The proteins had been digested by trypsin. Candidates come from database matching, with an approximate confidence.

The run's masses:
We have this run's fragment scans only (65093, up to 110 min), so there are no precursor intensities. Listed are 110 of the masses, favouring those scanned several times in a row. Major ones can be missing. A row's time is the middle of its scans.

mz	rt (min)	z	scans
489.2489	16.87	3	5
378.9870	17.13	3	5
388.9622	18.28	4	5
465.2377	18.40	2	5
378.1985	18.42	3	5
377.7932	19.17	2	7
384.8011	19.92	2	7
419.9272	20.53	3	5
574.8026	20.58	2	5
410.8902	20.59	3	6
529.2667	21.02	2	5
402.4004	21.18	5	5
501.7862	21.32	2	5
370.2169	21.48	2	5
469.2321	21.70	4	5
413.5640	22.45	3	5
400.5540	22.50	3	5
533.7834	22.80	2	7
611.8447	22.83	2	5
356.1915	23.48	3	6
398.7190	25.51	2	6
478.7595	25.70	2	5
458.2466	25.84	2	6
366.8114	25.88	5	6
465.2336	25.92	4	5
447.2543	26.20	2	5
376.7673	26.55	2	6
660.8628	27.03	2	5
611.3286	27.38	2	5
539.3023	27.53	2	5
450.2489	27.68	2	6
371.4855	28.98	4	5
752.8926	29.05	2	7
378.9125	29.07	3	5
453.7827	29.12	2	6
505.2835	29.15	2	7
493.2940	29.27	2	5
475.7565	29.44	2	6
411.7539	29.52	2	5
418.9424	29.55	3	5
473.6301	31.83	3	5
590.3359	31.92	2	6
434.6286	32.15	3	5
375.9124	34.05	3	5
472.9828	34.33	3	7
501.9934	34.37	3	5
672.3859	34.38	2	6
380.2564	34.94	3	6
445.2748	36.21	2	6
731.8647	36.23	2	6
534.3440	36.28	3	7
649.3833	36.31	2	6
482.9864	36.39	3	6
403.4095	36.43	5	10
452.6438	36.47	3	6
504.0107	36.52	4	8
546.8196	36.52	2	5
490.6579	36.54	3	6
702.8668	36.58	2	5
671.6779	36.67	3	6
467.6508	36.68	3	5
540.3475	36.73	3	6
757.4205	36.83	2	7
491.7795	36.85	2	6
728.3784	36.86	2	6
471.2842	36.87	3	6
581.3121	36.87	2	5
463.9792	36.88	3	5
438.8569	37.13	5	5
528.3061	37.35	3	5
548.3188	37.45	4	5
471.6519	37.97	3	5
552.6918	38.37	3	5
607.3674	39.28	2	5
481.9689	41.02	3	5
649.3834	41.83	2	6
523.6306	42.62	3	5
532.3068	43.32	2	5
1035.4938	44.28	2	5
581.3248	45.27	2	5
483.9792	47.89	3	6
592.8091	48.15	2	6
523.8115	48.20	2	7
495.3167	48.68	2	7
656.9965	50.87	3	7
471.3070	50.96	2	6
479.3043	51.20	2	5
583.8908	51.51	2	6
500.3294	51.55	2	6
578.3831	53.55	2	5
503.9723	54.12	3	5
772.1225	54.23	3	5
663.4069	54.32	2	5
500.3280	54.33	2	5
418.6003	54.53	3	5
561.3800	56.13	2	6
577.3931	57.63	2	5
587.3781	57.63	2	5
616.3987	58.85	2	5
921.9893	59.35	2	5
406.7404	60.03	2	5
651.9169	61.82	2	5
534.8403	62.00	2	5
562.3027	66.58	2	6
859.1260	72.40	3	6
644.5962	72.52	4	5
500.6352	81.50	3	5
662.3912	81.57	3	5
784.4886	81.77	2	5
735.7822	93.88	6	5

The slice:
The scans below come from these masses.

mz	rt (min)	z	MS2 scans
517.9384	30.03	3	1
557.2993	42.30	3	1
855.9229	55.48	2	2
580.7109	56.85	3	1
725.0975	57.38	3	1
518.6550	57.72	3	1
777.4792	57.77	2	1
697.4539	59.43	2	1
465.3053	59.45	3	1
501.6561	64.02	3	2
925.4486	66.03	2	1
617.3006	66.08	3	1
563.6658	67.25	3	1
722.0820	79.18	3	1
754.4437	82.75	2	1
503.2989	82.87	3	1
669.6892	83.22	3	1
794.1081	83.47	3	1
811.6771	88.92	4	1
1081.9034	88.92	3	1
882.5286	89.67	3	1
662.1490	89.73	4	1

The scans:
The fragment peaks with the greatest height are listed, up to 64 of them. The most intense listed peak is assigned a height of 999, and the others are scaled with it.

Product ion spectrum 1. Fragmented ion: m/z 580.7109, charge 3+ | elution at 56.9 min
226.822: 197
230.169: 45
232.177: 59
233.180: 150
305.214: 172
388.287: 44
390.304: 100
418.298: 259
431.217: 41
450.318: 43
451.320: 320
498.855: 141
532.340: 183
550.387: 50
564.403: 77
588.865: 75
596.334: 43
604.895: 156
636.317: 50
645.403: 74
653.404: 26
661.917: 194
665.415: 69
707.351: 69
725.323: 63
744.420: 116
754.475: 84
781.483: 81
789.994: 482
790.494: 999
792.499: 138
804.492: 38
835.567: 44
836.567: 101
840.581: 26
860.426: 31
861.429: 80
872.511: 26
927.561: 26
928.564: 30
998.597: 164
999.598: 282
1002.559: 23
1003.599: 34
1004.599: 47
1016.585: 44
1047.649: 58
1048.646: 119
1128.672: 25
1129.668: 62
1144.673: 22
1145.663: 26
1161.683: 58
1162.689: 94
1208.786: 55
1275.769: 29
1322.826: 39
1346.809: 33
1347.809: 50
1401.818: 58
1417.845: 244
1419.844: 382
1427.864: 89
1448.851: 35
Fragment annotation: y1 (451.320); b1 (418.298); y6^2+ (661.917); b2 (532.340); tag ion (305.214); y5^2+ (604.895); y3^2+ (498.855); b4 (744.420); a1 (390.304); y2 (564.403); b5^2+ (588.865); b6^2+ (645.403); y5 (1208.786); y6 (1322.826); y6-NH3^2+ (653.404)
Ranking:
1. (tmtpro)-INPDK(tmtpro)IK(tmtpro) (0.98)

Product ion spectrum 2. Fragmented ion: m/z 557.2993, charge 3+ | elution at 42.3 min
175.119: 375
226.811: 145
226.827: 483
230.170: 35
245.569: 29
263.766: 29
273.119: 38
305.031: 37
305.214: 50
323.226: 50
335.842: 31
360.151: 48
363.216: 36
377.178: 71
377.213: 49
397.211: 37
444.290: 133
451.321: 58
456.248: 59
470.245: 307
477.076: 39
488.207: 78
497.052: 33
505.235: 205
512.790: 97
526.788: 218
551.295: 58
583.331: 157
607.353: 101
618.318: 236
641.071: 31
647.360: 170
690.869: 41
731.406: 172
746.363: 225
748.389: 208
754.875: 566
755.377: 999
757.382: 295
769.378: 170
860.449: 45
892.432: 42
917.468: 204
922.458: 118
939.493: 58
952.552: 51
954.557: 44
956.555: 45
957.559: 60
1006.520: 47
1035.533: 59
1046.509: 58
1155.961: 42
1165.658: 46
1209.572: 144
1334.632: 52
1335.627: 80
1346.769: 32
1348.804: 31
Fragment annotation: y1 (175.119); b5^2+ (470.245); y5 (618.318); b6^2+ (526.788); b10^2+ (748.389); y4 (505.235); y8 (917.468); y6 (731.406); b8^2+ (647.360); b7^2+ (583.331); y10 (1209.572); b5-NH3 (922.458); b2-NH3 (607.353); y4-NH3 (488.207); y3 (377.178); b6-NH3 (1035.533); y9 (1046.509); p-H2O^3+ (551.295); b5 (939.493); tag ion (305.214); b3^2+ (377.213); y3-NH3 (360.151); b7 (1165.658); y7 (860.449); b9^2+ (690.869); y2-NH3 (273.119); b4-NH3^2+ (397.211)
Ranking:
1. (tmtpro)-RYEGEIIQSDR (0.70)
2. (tmtpro)-RYEGEILQSDR (0.30)
These differ only by I and L, which have the same mass.

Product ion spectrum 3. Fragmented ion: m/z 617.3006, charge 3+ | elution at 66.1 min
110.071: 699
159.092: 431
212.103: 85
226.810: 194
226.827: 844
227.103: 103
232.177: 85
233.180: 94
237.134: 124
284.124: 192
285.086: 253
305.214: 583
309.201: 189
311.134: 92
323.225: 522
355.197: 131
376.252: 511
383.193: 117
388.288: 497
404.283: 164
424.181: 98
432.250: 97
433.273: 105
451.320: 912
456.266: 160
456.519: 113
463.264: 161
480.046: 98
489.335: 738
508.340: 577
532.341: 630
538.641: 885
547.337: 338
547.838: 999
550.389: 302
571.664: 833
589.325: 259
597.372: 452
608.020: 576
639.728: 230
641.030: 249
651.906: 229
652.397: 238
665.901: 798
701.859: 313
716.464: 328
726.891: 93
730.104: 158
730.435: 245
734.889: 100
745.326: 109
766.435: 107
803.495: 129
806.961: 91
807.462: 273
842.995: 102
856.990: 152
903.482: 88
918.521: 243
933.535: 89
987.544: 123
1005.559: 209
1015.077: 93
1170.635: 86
Fragment annotation: b2 (489.335); tag ion (305.214); b1 (376.252); immonium W (159.092); b4 (716.464); b6 (918.521); b7 (1005.559); b5 (803.495); b7-H2O (987.544)
Ranking:
1. (tmtpro)-ALQVSDSPENGAWDG (0.90)

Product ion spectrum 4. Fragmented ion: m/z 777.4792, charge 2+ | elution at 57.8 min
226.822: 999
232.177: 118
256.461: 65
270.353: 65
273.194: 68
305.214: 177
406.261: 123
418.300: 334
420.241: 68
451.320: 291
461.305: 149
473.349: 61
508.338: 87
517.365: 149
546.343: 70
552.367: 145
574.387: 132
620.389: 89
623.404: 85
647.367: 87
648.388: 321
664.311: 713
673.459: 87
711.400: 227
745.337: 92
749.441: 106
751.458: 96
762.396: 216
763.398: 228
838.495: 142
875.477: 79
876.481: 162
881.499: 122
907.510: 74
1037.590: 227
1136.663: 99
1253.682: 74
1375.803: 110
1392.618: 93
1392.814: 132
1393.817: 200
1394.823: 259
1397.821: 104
Fragment annotation: b1 (418.300); y1 (451.320); y8 (1037.590); tag ion (305.214); b2 (517.365); b3 (574.387); y6 (881.499); y9 (1136.663); y2 (508.338); b4 (673.459)
Ranking:
1. (tmtpro)-LVGVTGTNGK(tmtpro) (0.99)

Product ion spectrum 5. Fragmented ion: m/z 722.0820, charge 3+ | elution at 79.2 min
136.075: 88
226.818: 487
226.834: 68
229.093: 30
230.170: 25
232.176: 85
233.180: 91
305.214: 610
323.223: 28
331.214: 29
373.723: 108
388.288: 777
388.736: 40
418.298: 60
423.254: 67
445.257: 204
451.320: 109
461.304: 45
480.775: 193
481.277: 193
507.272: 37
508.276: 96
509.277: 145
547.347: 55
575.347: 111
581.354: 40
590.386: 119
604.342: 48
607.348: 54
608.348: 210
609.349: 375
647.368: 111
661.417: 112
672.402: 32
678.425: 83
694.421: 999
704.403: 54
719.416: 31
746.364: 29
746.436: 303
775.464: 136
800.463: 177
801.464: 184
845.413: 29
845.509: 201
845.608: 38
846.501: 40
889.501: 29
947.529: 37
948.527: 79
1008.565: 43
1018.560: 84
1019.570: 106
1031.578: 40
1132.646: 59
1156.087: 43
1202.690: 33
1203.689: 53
Fragment annotation: nothing assigned
Ranking: none found

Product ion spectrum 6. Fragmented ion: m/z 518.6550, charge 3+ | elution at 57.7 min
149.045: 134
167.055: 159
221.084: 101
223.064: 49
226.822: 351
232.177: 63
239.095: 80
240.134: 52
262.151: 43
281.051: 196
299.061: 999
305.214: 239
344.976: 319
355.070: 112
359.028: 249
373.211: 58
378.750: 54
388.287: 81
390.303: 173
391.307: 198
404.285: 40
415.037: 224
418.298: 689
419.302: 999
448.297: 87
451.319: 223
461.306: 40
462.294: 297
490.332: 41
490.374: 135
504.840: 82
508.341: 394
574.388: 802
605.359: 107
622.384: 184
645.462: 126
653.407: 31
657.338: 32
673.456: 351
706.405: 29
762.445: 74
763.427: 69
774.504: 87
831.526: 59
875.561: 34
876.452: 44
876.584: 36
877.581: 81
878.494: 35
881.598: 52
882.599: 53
The same neutral mass as scan 4, at another charge and at about the same time. Shared peaks include that scan's b1, b3, b4, y1 and y2.
Fragment annotation: b3 (574.388); b1 (418.298); y2 (508.341); b4 (673.456); tag ion (305.214); y1 (451.319); y3 (622.384); a1 (390.303); a4 (645.462); y3-NH3 (605.359); b5 (774.504); y5-H2O (762.445); y5-NH3 (763.427); b6 (831.526); y2-H2O (490.332); y4-NH3 (706.405)
Ranking:
1. (tmtpro)-LVGVTGTNGK(tmtpro) (0.99)

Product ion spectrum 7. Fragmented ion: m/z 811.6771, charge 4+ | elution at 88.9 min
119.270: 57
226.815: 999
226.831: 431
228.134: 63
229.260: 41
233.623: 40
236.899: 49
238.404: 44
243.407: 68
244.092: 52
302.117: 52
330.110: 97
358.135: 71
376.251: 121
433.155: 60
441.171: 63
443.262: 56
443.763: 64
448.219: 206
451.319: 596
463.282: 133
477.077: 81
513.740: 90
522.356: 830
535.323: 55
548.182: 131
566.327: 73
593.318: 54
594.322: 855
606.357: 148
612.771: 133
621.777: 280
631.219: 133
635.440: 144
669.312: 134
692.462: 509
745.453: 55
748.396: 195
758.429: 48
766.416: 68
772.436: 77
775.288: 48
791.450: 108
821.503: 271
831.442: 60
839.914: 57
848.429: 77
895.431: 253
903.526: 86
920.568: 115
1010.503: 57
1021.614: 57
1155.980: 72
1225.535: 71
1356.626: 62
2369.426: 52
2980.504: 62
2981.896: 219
Fragment annotation: b3 (594.322); y2 (522.356); y1 (451.319); y4 (692.462); y5 (821.503); b6 (895.431); b5 (748.396); y3 (635.440); b2 (463.282); int. PGM(ox)MD (548.182); b1 (376.251); y6 (920.568); a3 (566.327); int. NDQ (358.135); y12-NH3^2+ (766.416); int. LN (228.134); int. MPGM(ox) (433.155); y7 (1021.614); int. DQ (244.092); int. PGM(ox) (302.117)
Ranking:
1. (tmtpro)-ASMPGM(ox)MDTILNLGLNDQTVEGLAK(tmtpro) (0.99)

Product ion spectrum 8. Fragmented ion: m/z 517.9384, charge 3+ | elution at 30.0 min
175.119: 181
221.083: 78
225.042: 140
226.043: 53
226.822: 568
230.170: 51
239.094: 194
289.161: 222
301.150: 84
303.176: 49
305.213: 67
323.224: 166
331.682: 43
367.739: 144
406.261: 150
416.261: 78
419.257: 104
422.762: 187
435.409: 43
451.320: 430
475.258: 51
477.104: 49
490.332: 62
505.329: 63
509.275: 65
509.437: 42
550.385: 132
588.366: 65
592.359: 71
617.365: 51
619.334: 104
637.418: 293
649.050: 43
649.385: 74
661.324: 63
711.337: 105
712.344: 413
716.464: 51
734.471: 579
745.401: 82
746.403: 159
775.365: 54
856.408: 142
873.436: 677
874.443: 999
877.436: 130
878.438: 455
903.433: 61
Fragment annotation: y1 (175.119); b1 (406.261); int. NSV (301.150); b4 (649.385); b3 (592.359); tag ion (305.213); b2 (505.329); y6 (661.324); y8 (903.433); y7 (775.365); y4 (475.258)
Ranking:
1. (tmtpro)-TVSGQNAN(deam)NSVR (0.65)
2. (tmtpro)-TVSGQNANN(deam)SVR (0.10)
Localization is not certain.

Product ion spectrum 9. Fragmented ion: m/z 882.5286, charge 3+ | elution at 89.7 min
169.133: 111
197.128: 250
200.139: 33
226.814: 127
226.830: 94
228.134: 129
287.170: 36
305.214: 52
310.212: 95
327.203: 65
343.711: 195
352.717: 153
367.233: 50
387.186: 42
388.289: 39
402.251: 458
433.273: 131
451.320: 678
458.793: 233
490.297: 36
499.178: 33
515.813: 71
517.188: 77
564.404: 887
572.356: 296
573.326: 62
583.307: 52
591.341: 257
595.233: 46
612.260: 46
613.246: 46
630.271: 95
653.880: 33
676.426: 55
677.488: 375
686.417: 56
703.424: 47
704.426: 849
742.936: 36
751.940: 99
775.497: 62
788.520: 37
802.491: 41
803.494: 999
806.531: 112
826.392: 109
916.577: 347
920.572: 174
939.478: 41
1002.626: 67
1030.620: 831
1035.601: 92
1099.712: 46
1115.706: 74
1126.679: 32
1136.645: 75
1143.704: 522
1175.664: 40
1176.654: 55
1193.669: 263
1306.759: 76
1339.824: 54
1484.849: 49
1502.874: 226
Fragment annotation: b5 (803.494); y2 (564.404); b4 (704.426); b7 (1030.620); y1 (451.320); b8 (1143.704); y3 (677.488); b6 (916.577); y8 (1193.669); b3 (591.341); int. PV (197.128); y11 (1502.874); y5 (920.572); b1 (433.273); int. LN (228.134); y4 (806.531); int. PV-CO (169.133); y11^2+ (751.940); int. IPV (310.212); y6 (1035.601); y9 (1306.759); y7 (1136.645); a8 (1115.706); a7 (1002.626); int. VLN (327.203); b3-H2O (573.326); a5 (775.497); b4-H2O (686.417); b10 (1339.824); int. PVIGTD (583.307); tag ion (305.214); int. PVIG (367.233); int. IGTD (387.186); y8-H2O (1175.664); y4-H2O (788.520); y11-H2O^2+ (742.936); b2 (490.297); y9^2+ (653.880); int. LN-CO (200.139); b8-NH3 (1126.679)
Ranking:
1. (tmtpro)-QGTLVLNIPVIGTDNEILK(tmtpro) (0.99)

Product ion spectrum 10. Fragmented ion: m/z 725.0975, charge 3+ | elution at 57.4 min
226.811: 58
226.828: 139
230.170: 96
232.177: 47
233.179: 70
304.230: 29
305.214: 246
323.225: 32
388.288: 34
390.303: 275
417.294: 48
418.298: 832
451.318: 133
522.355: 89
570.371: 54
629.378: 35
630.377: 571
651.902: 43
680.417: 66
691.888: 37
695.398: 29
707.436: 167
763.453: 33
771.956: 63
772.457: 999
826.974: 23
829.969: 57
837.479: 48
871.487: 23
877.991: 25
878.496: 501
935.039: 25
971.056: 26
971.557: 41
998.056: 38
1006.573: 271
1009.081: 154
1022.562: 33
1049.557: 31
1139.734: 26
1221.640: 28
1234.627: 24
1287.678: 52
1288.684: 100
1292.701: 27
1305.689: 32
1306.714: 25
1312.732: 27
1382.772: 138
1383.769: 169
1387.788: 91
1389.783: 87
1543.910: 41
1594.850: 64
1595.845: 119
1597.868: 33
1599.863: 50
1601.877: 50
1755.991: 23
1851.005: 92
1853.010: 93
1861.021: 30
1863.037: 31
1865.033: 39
Fragment annotation: y9^2+ (772.457); b1 (418.298); b3 (630.377); y11^2+ (878.496); a1 (390.303); tag ion (305.214); y4 (707.436); y1 (451.318); y2 (522.355); y7^2+ (680.417); y10^2+ (829.969); y5^2+ (570.371); int. PSGYK(tmtpro) (837.479); y6^2+ (651.902); y9 (1543.910); y9-H2O^2+ (763.453); y5 (1139.734); b6 (871.487); y11 (1755.991)
Ranking:
1. (tmtpro)-LPDPSGYK(tmtpro)GQAK(tmtpro) (0.99)

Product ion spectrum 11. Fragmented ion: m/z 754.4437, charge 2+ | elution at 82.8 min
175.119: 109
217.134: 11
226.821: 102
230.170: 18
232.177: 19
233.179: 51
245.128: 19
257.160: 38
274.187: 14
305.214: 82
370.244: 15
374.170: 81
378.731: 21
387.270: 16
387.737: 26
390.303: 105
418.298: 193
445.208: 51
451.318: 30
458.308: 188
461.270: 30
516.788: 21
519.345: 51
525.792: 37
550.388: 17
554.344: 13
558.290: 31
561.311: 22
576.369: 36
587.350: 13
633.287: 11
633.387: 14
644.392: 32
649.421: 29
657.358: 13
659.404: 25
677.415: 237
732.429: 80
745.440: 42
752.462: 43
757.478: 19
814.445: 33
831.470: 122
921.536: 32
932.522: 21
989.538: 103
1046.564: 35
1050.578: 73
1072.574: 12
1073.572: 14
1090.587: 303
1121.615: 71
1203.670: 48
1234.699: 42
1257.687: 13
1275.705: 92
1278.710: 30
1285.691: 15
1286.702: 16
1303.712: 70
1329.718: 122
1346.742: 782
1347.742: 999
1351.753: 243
Fragment annotation: y10 (1090.587); b4 (677.415); b1 (418.298); y4 (458.308); y7 (831.470); y1 (175.119); a1 (390.303); y9 (989.538); tag ion (305.214); int. PFE (374.170); b7 (1050.578); b8 (1121.615); b2 (519.345); int. PFEA (445.208); b9 (1234.699); p-H2O^2+ (745.440); y2-NH3 (257.160); b3 (576.369); y7-NH3 (814.445); b6 (921.536); int. PFEAL (558.290); a4 (649.421); b4-H2O (659.404); y8 (932.522); y3 (387.270); y3-NH3 (370.244); y10-H2O M+1 (1073.572); y2 (274.187); int. PFEALV (657.358); y5 (587.350); y10-H2O (1072.574)
Ranking:
1. (tmtpro)-ITGTPFEALVR (0.99)

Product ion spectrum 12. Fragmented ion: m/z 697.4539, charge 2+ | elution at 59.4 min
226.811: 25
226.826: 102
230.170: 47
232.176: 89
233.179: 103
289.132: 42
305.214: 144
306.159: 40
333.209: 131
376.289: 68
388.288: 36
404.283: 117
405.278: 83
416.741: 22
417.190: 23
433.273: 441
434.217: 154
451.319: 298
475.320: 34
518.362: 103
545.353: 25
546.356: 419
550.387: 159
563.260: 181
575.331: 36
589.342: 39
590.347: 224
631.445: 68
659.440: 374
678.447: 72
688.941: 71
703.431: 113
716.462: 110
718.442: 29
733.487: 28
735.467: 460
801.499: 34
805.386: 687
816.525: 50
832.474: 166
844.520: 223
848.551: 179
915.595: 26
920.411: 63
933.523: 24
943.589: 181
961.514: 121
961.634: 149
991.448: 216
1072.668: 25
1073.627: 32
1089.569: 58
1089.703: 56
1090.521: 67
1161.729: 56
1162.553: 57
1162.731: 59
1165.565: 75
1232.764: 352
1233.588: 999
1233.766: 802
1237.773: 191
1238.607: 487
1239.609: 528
Fragment annotation: y4 (735.467); b1 (433.273); b2 (546.356); b3 (659.440); y1 (451.319); b5 (844.520); b6 (943.589); y5 (848.551); y2 (550.387); y6 (961.634); tag ion (305.214); b4 (716.462); a2 (518.362); a1 (405.278); y3 (678.447); p-NH3^2+ (688.941); a3 (631.445); a5 (816.525); y4-NH3 (718.442); a6 (915.595)
Ranking:
1. (tmtpro)-QLIGQVK(tmtpro) (0.65)
2. (tmtpro)-QILGQVK(tmtpro) (0.30)
These differ only by I and L, which have the same mass.
Looks chimeric with: (tmtpro)-VADLEEQMR (2+), giving y2 (306.159); y3 (434.217); b2 (475.320); y4 (563.260); b3 (590.347); b4 (703.431); y6 (805.386); b5 (832.474); y7 (920.411); b6 (961.514); y8 (991.448); b7 (1089.569)

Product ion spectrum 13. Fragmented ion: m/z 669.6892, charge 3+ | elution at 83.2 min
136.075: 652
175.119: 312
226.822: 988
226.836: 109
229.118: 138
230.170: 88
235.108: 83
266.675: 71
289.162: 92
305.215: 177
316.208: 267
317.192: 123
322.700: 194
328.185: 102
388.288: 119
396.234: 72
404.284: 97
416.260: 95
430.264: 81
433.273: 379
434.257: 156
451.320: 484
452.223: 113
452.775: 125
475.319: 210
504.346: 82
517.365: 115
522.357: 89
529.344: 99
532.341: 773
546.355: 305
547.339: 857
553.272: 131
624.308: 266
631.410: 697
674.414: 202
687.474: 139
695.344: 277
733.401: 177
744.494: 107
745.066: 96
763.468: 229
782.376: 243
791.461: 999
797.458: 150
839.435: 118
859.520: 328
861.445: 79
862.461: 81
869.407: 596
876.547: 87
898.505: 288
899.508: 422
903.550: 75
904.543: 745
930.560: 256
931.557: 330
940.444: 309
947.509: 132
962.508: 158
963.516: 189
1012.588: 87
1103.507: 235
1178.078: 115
Fragment annotation: b4 (791.461); b2 (547.339); b5 (904.543); immonium Y (136.075); y9 (869.407); y1 (175.119); y10 (940.444); y7 (695.344); y6 (624.308); y8 (782.376); y11 (1103.507); a4 (763.468); tag ion (305.215); b1 (434.257); y5 (553.272); y4 (452.223); y3 (289.162); a5 (876.547)
Ranking:
1. (tmtpro)-EIPFLYASSAATYGGR (0.99)

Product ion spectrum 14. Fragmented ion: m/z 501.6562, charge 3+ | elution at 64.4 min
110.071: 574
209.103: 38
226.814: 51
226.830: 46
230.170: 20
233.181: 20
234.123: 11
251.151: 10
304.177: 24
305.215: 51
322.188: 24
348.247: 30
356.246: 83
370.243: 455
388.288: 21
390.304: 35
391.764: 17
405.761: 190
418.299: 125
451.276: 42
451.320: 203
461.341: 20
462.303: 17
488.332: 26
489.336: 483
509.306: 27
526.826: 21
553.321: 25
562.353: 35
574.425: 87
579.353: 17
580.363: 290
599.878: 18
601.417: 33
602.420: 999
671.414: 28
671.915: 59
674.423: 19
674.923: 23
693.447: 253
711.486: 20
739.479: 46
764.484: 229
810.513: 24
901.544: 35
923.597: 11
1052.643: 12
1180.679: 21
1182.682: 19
Fragment annotation: b3 (602.420); immonium H (110.071); b2 (489.336); b4^2+ (370.243); y2 (580.363); y3 (693.447); y4 (764.484); y1 (451.320); b5^2+ (405.761); b1 (418.299); a3 (574.425); tag ion (305.215); b4 (739.479); y5^2+ (451.276); int. HA (209.103); y2-H2O (562.353); y5 (901.544); a1 (390.304); int. ALH (322.188); b5 (810.513); b7^2+ (526.826); a4 (711.486); a2 (461.341); b6^2+ (462.303); b7 (1052.643); b6 (923.597); int. LH (251.151)
Ranking:
1. (tmtpro)-LALHALEK(tmtpro) (0.99)

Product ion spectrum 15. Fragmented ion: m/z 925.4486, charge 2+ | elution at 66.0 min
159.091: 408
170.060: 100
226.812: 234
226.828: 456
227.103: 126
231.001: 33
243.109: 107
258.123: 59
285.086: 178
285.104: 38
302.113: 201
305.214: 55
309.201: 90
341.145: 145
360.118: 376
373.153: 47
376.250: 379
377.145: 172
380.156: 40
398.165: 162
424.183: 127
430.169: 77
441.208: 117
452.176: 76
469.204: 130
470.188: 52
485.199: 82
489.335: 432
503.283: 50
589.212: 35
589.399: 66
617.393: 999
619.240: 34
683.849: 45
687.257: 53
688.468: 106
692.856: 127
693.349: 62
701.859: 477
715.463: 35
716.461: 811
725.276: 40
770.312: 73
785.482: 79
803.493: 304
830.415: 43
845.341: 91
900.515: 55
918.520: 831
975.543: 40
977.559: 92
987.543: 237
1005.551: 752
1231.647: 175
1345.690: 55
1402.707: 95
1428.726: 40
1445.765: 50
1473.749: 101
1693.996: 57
The same neutral mass as scan 3, at another charge and at about the same time. The peaks in common include scan 3's b1, b2, b4, b5, b6 and b7.
Fragment annotation: b3 (617.393); b6 (918.520); b4 (716.461); b7 (1005.551); b2 (489.335); immonium W (159.091); b1 (376.250); b5 (803.493); b7-H2O (987.543); int. WD (302.113); b9 (1231.647); y3 (377.145); int. PENG (398.165); int. PEN (341.145); int. PENGA (469.204); int. PE (227.103); int. NGA (243.109); a4 (688.468); b12 (1473.749); b11 (1402.707); a7 (977.559); y8 (845.341); b5-H2O (785.482); y4-H2O (430.169); a3 (589.399); int. AW (258.123); b10 (1345.690); tag ion (305.214); b6-H2O (900.515); int. AWD (373.153); y6 (619.240)
Ranking:
1. (tmtpro)-ALQVSDSPENGAWDG (0.99)

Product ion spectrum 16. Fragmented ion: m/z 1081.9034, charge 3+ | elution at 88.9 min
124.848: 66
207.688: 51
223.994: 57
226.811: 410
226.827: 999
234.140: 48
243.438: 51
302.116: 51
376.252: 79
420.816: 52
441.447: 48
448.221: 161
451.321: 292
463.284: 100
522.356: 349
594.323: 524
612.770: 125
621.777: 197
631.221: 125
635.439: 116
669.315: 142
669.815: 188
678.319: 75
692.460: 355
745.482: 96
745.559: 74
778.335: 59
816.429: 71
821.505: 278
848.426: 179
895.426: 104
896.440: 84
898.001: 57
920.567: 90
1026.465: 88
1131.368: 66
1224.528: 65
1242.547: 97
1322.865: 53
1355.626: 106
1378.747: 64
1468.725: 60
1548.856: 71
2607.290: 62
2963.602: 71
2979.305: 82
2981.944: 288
The same neutral mass as scan 7, at another charge and at about the same time. Shared peaks include that scan's b3, b6, y1, y2, y3, y4, y5 and y6.
Fragment annotation: b3 (594.323); y4 (692.460); y2 (522.356); y1 (451.321); y5 (821.505); y3 (635.439); b10 (1355.626); b6 (895.426); b2 (463.284); b9 (1242.547); y6 (920.567); b7 (1026.465); b1 (376.252); y12 (1548.856); b9-H2O (1224.528); y10 (1378.747); b11 (1468.725); int. PGM(ox) (302.116)
Ranking:
1. (tmtpro)-ASMPGM(ox)MDTILNLGLNDQTVEGLAK(tmtpro) (0.98)

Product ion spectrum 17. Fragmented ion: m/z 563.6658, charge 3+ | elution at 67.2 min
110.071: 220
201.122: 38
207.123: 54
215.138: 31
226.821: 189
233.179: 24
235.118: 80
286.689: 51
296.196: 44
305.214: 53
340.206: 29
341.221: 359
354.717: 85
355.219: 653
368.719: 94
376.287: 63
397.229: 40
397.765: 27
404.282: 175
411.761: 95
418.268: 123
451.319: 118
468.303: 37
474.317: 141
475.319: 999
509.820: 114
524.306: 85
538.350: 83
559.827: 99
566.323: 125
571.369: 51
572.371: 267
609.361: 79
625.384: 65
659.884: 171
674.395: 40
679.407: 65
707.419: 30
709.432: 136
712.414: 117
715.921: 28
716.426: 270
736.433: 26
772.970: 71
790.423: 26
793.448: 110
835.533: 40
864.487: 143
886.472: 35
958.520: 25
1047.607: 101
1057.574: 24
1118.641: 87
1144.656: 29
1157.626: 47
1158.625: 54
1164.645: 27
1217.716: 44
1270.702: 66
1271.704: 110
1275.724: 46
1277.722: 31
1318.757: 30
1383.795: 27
Fragment annotation: b7 (864.487); b3 (566.323); y1 (451.319); y4 (712.414); b6 (793.448); y2 (538.350); y3 (625.384); b4 (679.407); tag ion (305.214); b5 (736.433)
Ranking:
1. (tmtpro)-GFGIGGAISSSK(tmtpro) (0.90)

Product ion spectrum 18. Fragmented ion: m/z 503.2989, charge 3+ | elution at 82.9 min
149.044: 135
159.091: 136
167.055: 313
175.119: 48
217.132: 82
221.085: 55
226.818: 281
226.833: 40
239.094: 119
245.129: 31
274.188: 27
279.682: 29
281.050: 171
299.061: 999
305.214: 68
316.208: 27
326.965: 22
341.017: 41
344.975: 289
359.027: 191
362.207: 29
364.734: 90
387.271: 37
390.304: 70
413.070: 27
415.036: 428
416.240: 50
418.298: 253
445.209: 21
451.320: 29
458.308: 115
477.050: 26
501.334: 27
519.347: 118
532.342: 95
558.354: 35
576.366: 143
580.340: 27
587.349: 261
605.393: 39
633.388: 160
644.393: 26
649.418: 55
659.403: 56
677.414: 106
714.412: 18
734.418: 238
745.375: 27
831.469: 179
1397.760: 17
The same neutral mass as scan 11, at another charge and at about the same time. The peaks in common include scan 11's b3, b4, y1, y2, y3, y4, y5 and y7.
Fragment annotation: y5 (587.349); b1 (418.298); y6 (734.418); y7 (831.469); b3 (576.366); b2 (519.347); y4 (458.308); b4 (677.414); a1 (390.304); tag ion (305.214); b4-H2O (659.403); a4 (649.418); y7^2+ (416.240); y1 (175.119); y3 (387.271); b3-H2O (558.354); y2 (274.188); b2-H2O (501.334); int. PFEA (445.209)
Ranking:
1. (tmtpro)-ITGTPFEALVR (0.99)

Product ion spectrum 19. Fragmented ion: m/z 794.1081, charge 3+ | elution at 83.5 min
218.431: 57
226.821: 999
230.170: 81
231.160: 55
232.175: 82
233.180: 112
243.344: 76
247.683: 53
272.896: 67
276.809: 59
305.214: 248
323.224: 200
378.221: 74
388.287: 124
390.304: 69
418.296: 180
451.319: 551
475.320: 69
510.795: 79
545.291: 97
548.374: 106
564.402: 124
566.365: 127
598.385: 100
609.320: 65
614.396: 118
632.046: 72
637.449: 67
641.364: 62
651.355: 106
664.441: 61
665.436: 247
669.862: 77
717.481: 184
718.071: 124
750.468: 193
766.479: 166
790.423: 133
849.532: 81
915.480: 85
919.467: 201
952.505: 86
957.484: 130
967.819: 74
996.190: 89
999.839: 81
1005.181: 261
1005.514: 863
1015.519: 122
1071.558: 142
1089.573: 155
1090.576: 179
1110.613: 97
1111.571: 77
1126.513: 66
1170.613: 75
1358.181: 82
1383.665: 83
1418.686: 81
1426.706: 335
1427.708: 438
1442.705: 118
Fragment annotation: y1 (451.319); tag ion (305.214); b5 (919.467); y4 (750.468); b7 M+1 (1090.576); b7 (1089.573); b7-H2O (1071.558); b4 (790.423); y2 (564.402); b6-NH3 (1015.519); y5 (849.532)
Ranking:
1. (tmtpro)-ELNEELGIEAEVGELK(tmtpro) (0.90)

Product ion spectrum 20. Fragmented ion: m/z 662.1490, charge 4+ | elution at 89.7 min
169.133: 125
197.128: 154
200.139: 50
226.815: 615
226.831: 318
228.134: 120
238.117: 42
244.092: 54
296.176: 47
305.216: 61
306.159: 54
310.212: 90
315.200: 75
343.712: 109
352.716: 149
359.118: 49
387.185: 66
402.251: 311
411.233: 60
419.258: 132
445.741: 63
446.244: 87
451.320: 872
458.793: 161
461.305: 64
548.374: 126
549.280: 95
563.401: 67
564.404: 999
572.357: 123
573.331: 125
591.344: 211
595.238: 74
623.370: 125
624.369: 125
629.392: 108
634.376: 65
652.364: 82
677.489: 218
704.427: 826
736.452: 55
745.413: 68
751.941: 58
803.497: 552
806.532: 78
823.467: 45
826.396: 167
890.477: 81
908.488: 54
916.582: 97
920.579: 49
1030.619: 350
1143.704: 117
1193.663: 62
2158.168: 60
Same neutral mass as scan 9, at another charge and at about the same time. Shared peaks include scan 9's b8, y1, y2, y3, y4, y5, y8 and y11^2+.
Fragment annotation: y2 (564.404); y1 (451.320); b4 (704.427); b5 (803.497); b7 (1030.619); y3 (677.489); b3 (591.344); int. PV (197.128); b3-H2O (573.331); int. PV-CO (169.133); int. LN (228.134); b8 (1143.704); b6 (916.582); int. IPV (310.212); y4 (806.532); int. IGTD (387.185); y8 (1193.663); tag ion (305.216); y11^2+ (751.941); int. NE (244.092); int. LN-CO (200.139); y5 (920.579); int. DNE (359.118)
Ranking:
1. (tmtpro)-QGTLVLNIPVIGTDNEILK(tmtpro) (0.99)

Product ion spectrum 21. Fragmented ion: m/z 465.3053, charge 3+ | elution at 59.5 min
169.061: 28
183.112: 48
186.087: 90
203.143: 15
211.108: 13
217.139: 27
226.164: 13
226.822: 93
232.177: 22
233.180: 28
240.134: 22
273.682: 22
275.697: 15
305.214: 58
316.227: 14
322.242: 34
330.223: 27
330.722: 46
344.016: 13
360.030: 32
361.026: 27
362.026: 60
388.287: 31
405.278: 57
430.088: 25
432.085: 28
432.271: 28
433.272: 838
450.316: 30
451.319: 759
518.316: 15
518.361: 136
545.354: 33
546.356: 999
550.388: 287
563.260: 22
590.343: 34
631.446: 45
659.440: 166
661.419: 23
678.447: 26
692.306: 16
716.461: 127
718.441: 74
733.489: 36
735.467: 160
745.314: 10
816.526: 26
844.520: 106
Fragment annotation: b2 (546.356); b1 (433.272); y1 (451.319); y2 (550.388); b3 (659.440); y4 (735.467); a2 (518.361); b4 (716.461); b5 (844.520); int. GQ (186.087); y4-NH3 (718.441); tag ion (305.214); a1 (405.278); a3 (631.446); y3 (678.447); a5 (816.526); y3-NH3 (661.419); y2^2+ (275.697); y1^2+ (226.164)
Ranking:
1. (tmtpro)-QLIGQVK(tmtpro) (0.65)
2. (tmtpro)-QILGQVK(tmtpro) (0.30)
These differ only by I and L, which have the same mass.

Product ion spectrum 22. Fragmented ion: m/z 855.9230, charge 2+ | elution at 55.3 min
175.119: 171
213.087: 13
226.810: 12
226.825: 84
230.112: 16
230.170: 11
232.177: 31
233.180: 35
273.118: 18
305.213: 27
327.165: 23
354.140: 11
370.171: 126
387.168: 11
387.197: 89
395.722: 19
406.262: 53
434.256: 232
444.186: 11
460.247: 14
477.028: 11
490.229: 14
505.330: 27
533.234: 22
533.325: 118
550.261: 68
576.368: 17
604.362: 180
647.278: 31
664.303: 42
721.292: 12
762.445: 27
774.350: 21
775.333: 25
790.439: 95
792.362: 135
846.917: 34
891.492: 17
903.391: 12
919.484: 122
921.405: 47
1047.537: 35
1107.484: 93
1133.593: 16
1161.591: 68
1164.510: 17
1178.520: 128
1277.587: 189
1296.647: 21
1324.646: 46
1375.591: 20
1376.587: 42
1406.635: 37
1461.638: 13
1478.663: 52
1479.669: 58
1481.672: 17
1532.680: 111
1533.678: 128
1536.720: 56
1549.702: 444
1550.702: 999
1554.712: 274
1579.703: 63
Fragment annotation: b1 (434.256); y10 (1277.587); b3 (604.362); y1 (175.119); y6 (792.362); y9 (1178.520); y3-NH3 (370.171); b5 (919.484); b2 (533.325); b4 (790.439); y8 (1107.484); y3 (387.197); b7 (1161.591); y4 (550.261); b10 (1536.720); a1 (406.262); y7 (921.405); b8 (1324.646); y5 (664.303); b6 (1047.537); p-H2O^2+ (846.917); y5-NH3 (647.278); tag ion (305.213); a2 (505.330); a4 (762.445); y6-NH3 (775.333); y4-NH3 (533.234); a8 (1296.647); y6-H2O (774.350); y2-NH3 (273.118); a3 (576.368); a5 (891.492); a7 (1133.593); int. PD (213.087); y7-H2O (903.391); int. AWE (387.168); int. WEQ (444.186)
Ranking:
1. (tmtpro)-EVAWEQNYPDR (0.99)

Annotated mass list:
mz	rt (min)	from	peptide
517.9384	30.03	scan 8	(tmtpro)-TVSGQNAN(deam)NSVR (uncertain)
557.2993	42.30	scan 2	(tmtpro)-RYEGEIIQSDR (I or L uncertain)
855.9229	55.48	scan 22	(tmtpro)-EVAWEQNYPDR
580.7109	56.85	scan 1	(tmtpro)-INPDK(tmtpro)IK(tmtpro)
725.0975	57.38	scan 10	(tmtpro)-LPDPSGYK(tmtpro)GQAK(tmtpro)
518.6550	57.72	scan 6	(tmtpro)-LVGVTGTNGK(tmtpro)
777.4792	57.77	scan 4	(tmtpro)-LVGVTGTNGK(tmtpro)
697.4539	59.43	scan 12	(tmtpro)-QLIGQVK(tmtpro) (I or L uncertain)
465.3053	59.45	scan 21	(tmtpro)-QLIGQVK(tmtpro) (I or L uncertain)
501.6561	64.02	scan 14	(tmtpro)-LALHALEK(tmtpro)
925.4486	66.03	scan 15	(tmtpro)-ALQVSDSPENGAWDG
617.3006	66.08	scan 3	(tmtpro)-ALQVSDSPENGAWDG
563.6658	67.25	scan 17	(tmtpro)-GFGIGGAISSSK(tmtpro)
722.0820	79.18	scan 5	not assigned
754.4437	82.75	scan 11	(tmtpro)-ITGTPFEALVR
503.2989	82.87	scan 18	(tmtpro)-ITGTPFEALVR
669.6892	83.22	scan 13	(tmtpro)-EIPFLYASSAATYGGR
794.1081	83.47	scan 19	(tmtpro)-ELNEELGIEAEVGELK(tmtpro)
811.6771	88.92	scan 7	(tmtpro)-ASMPGM(ox)MDTILNLGLNDQTVEGLAK(tmtpro)
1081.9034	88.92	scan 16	(tmtpro)-ASMPGM(ox)MDTILNLGLNDQTVEGLAK(tmtpro)
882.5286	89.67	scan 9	(tmtpro)-QGTLVLNIPVIGTDNEILK(tmtpro)
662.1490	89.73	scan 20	(tmtpro)-QGTLVLNIPVIGTDNEILK(tmtpro)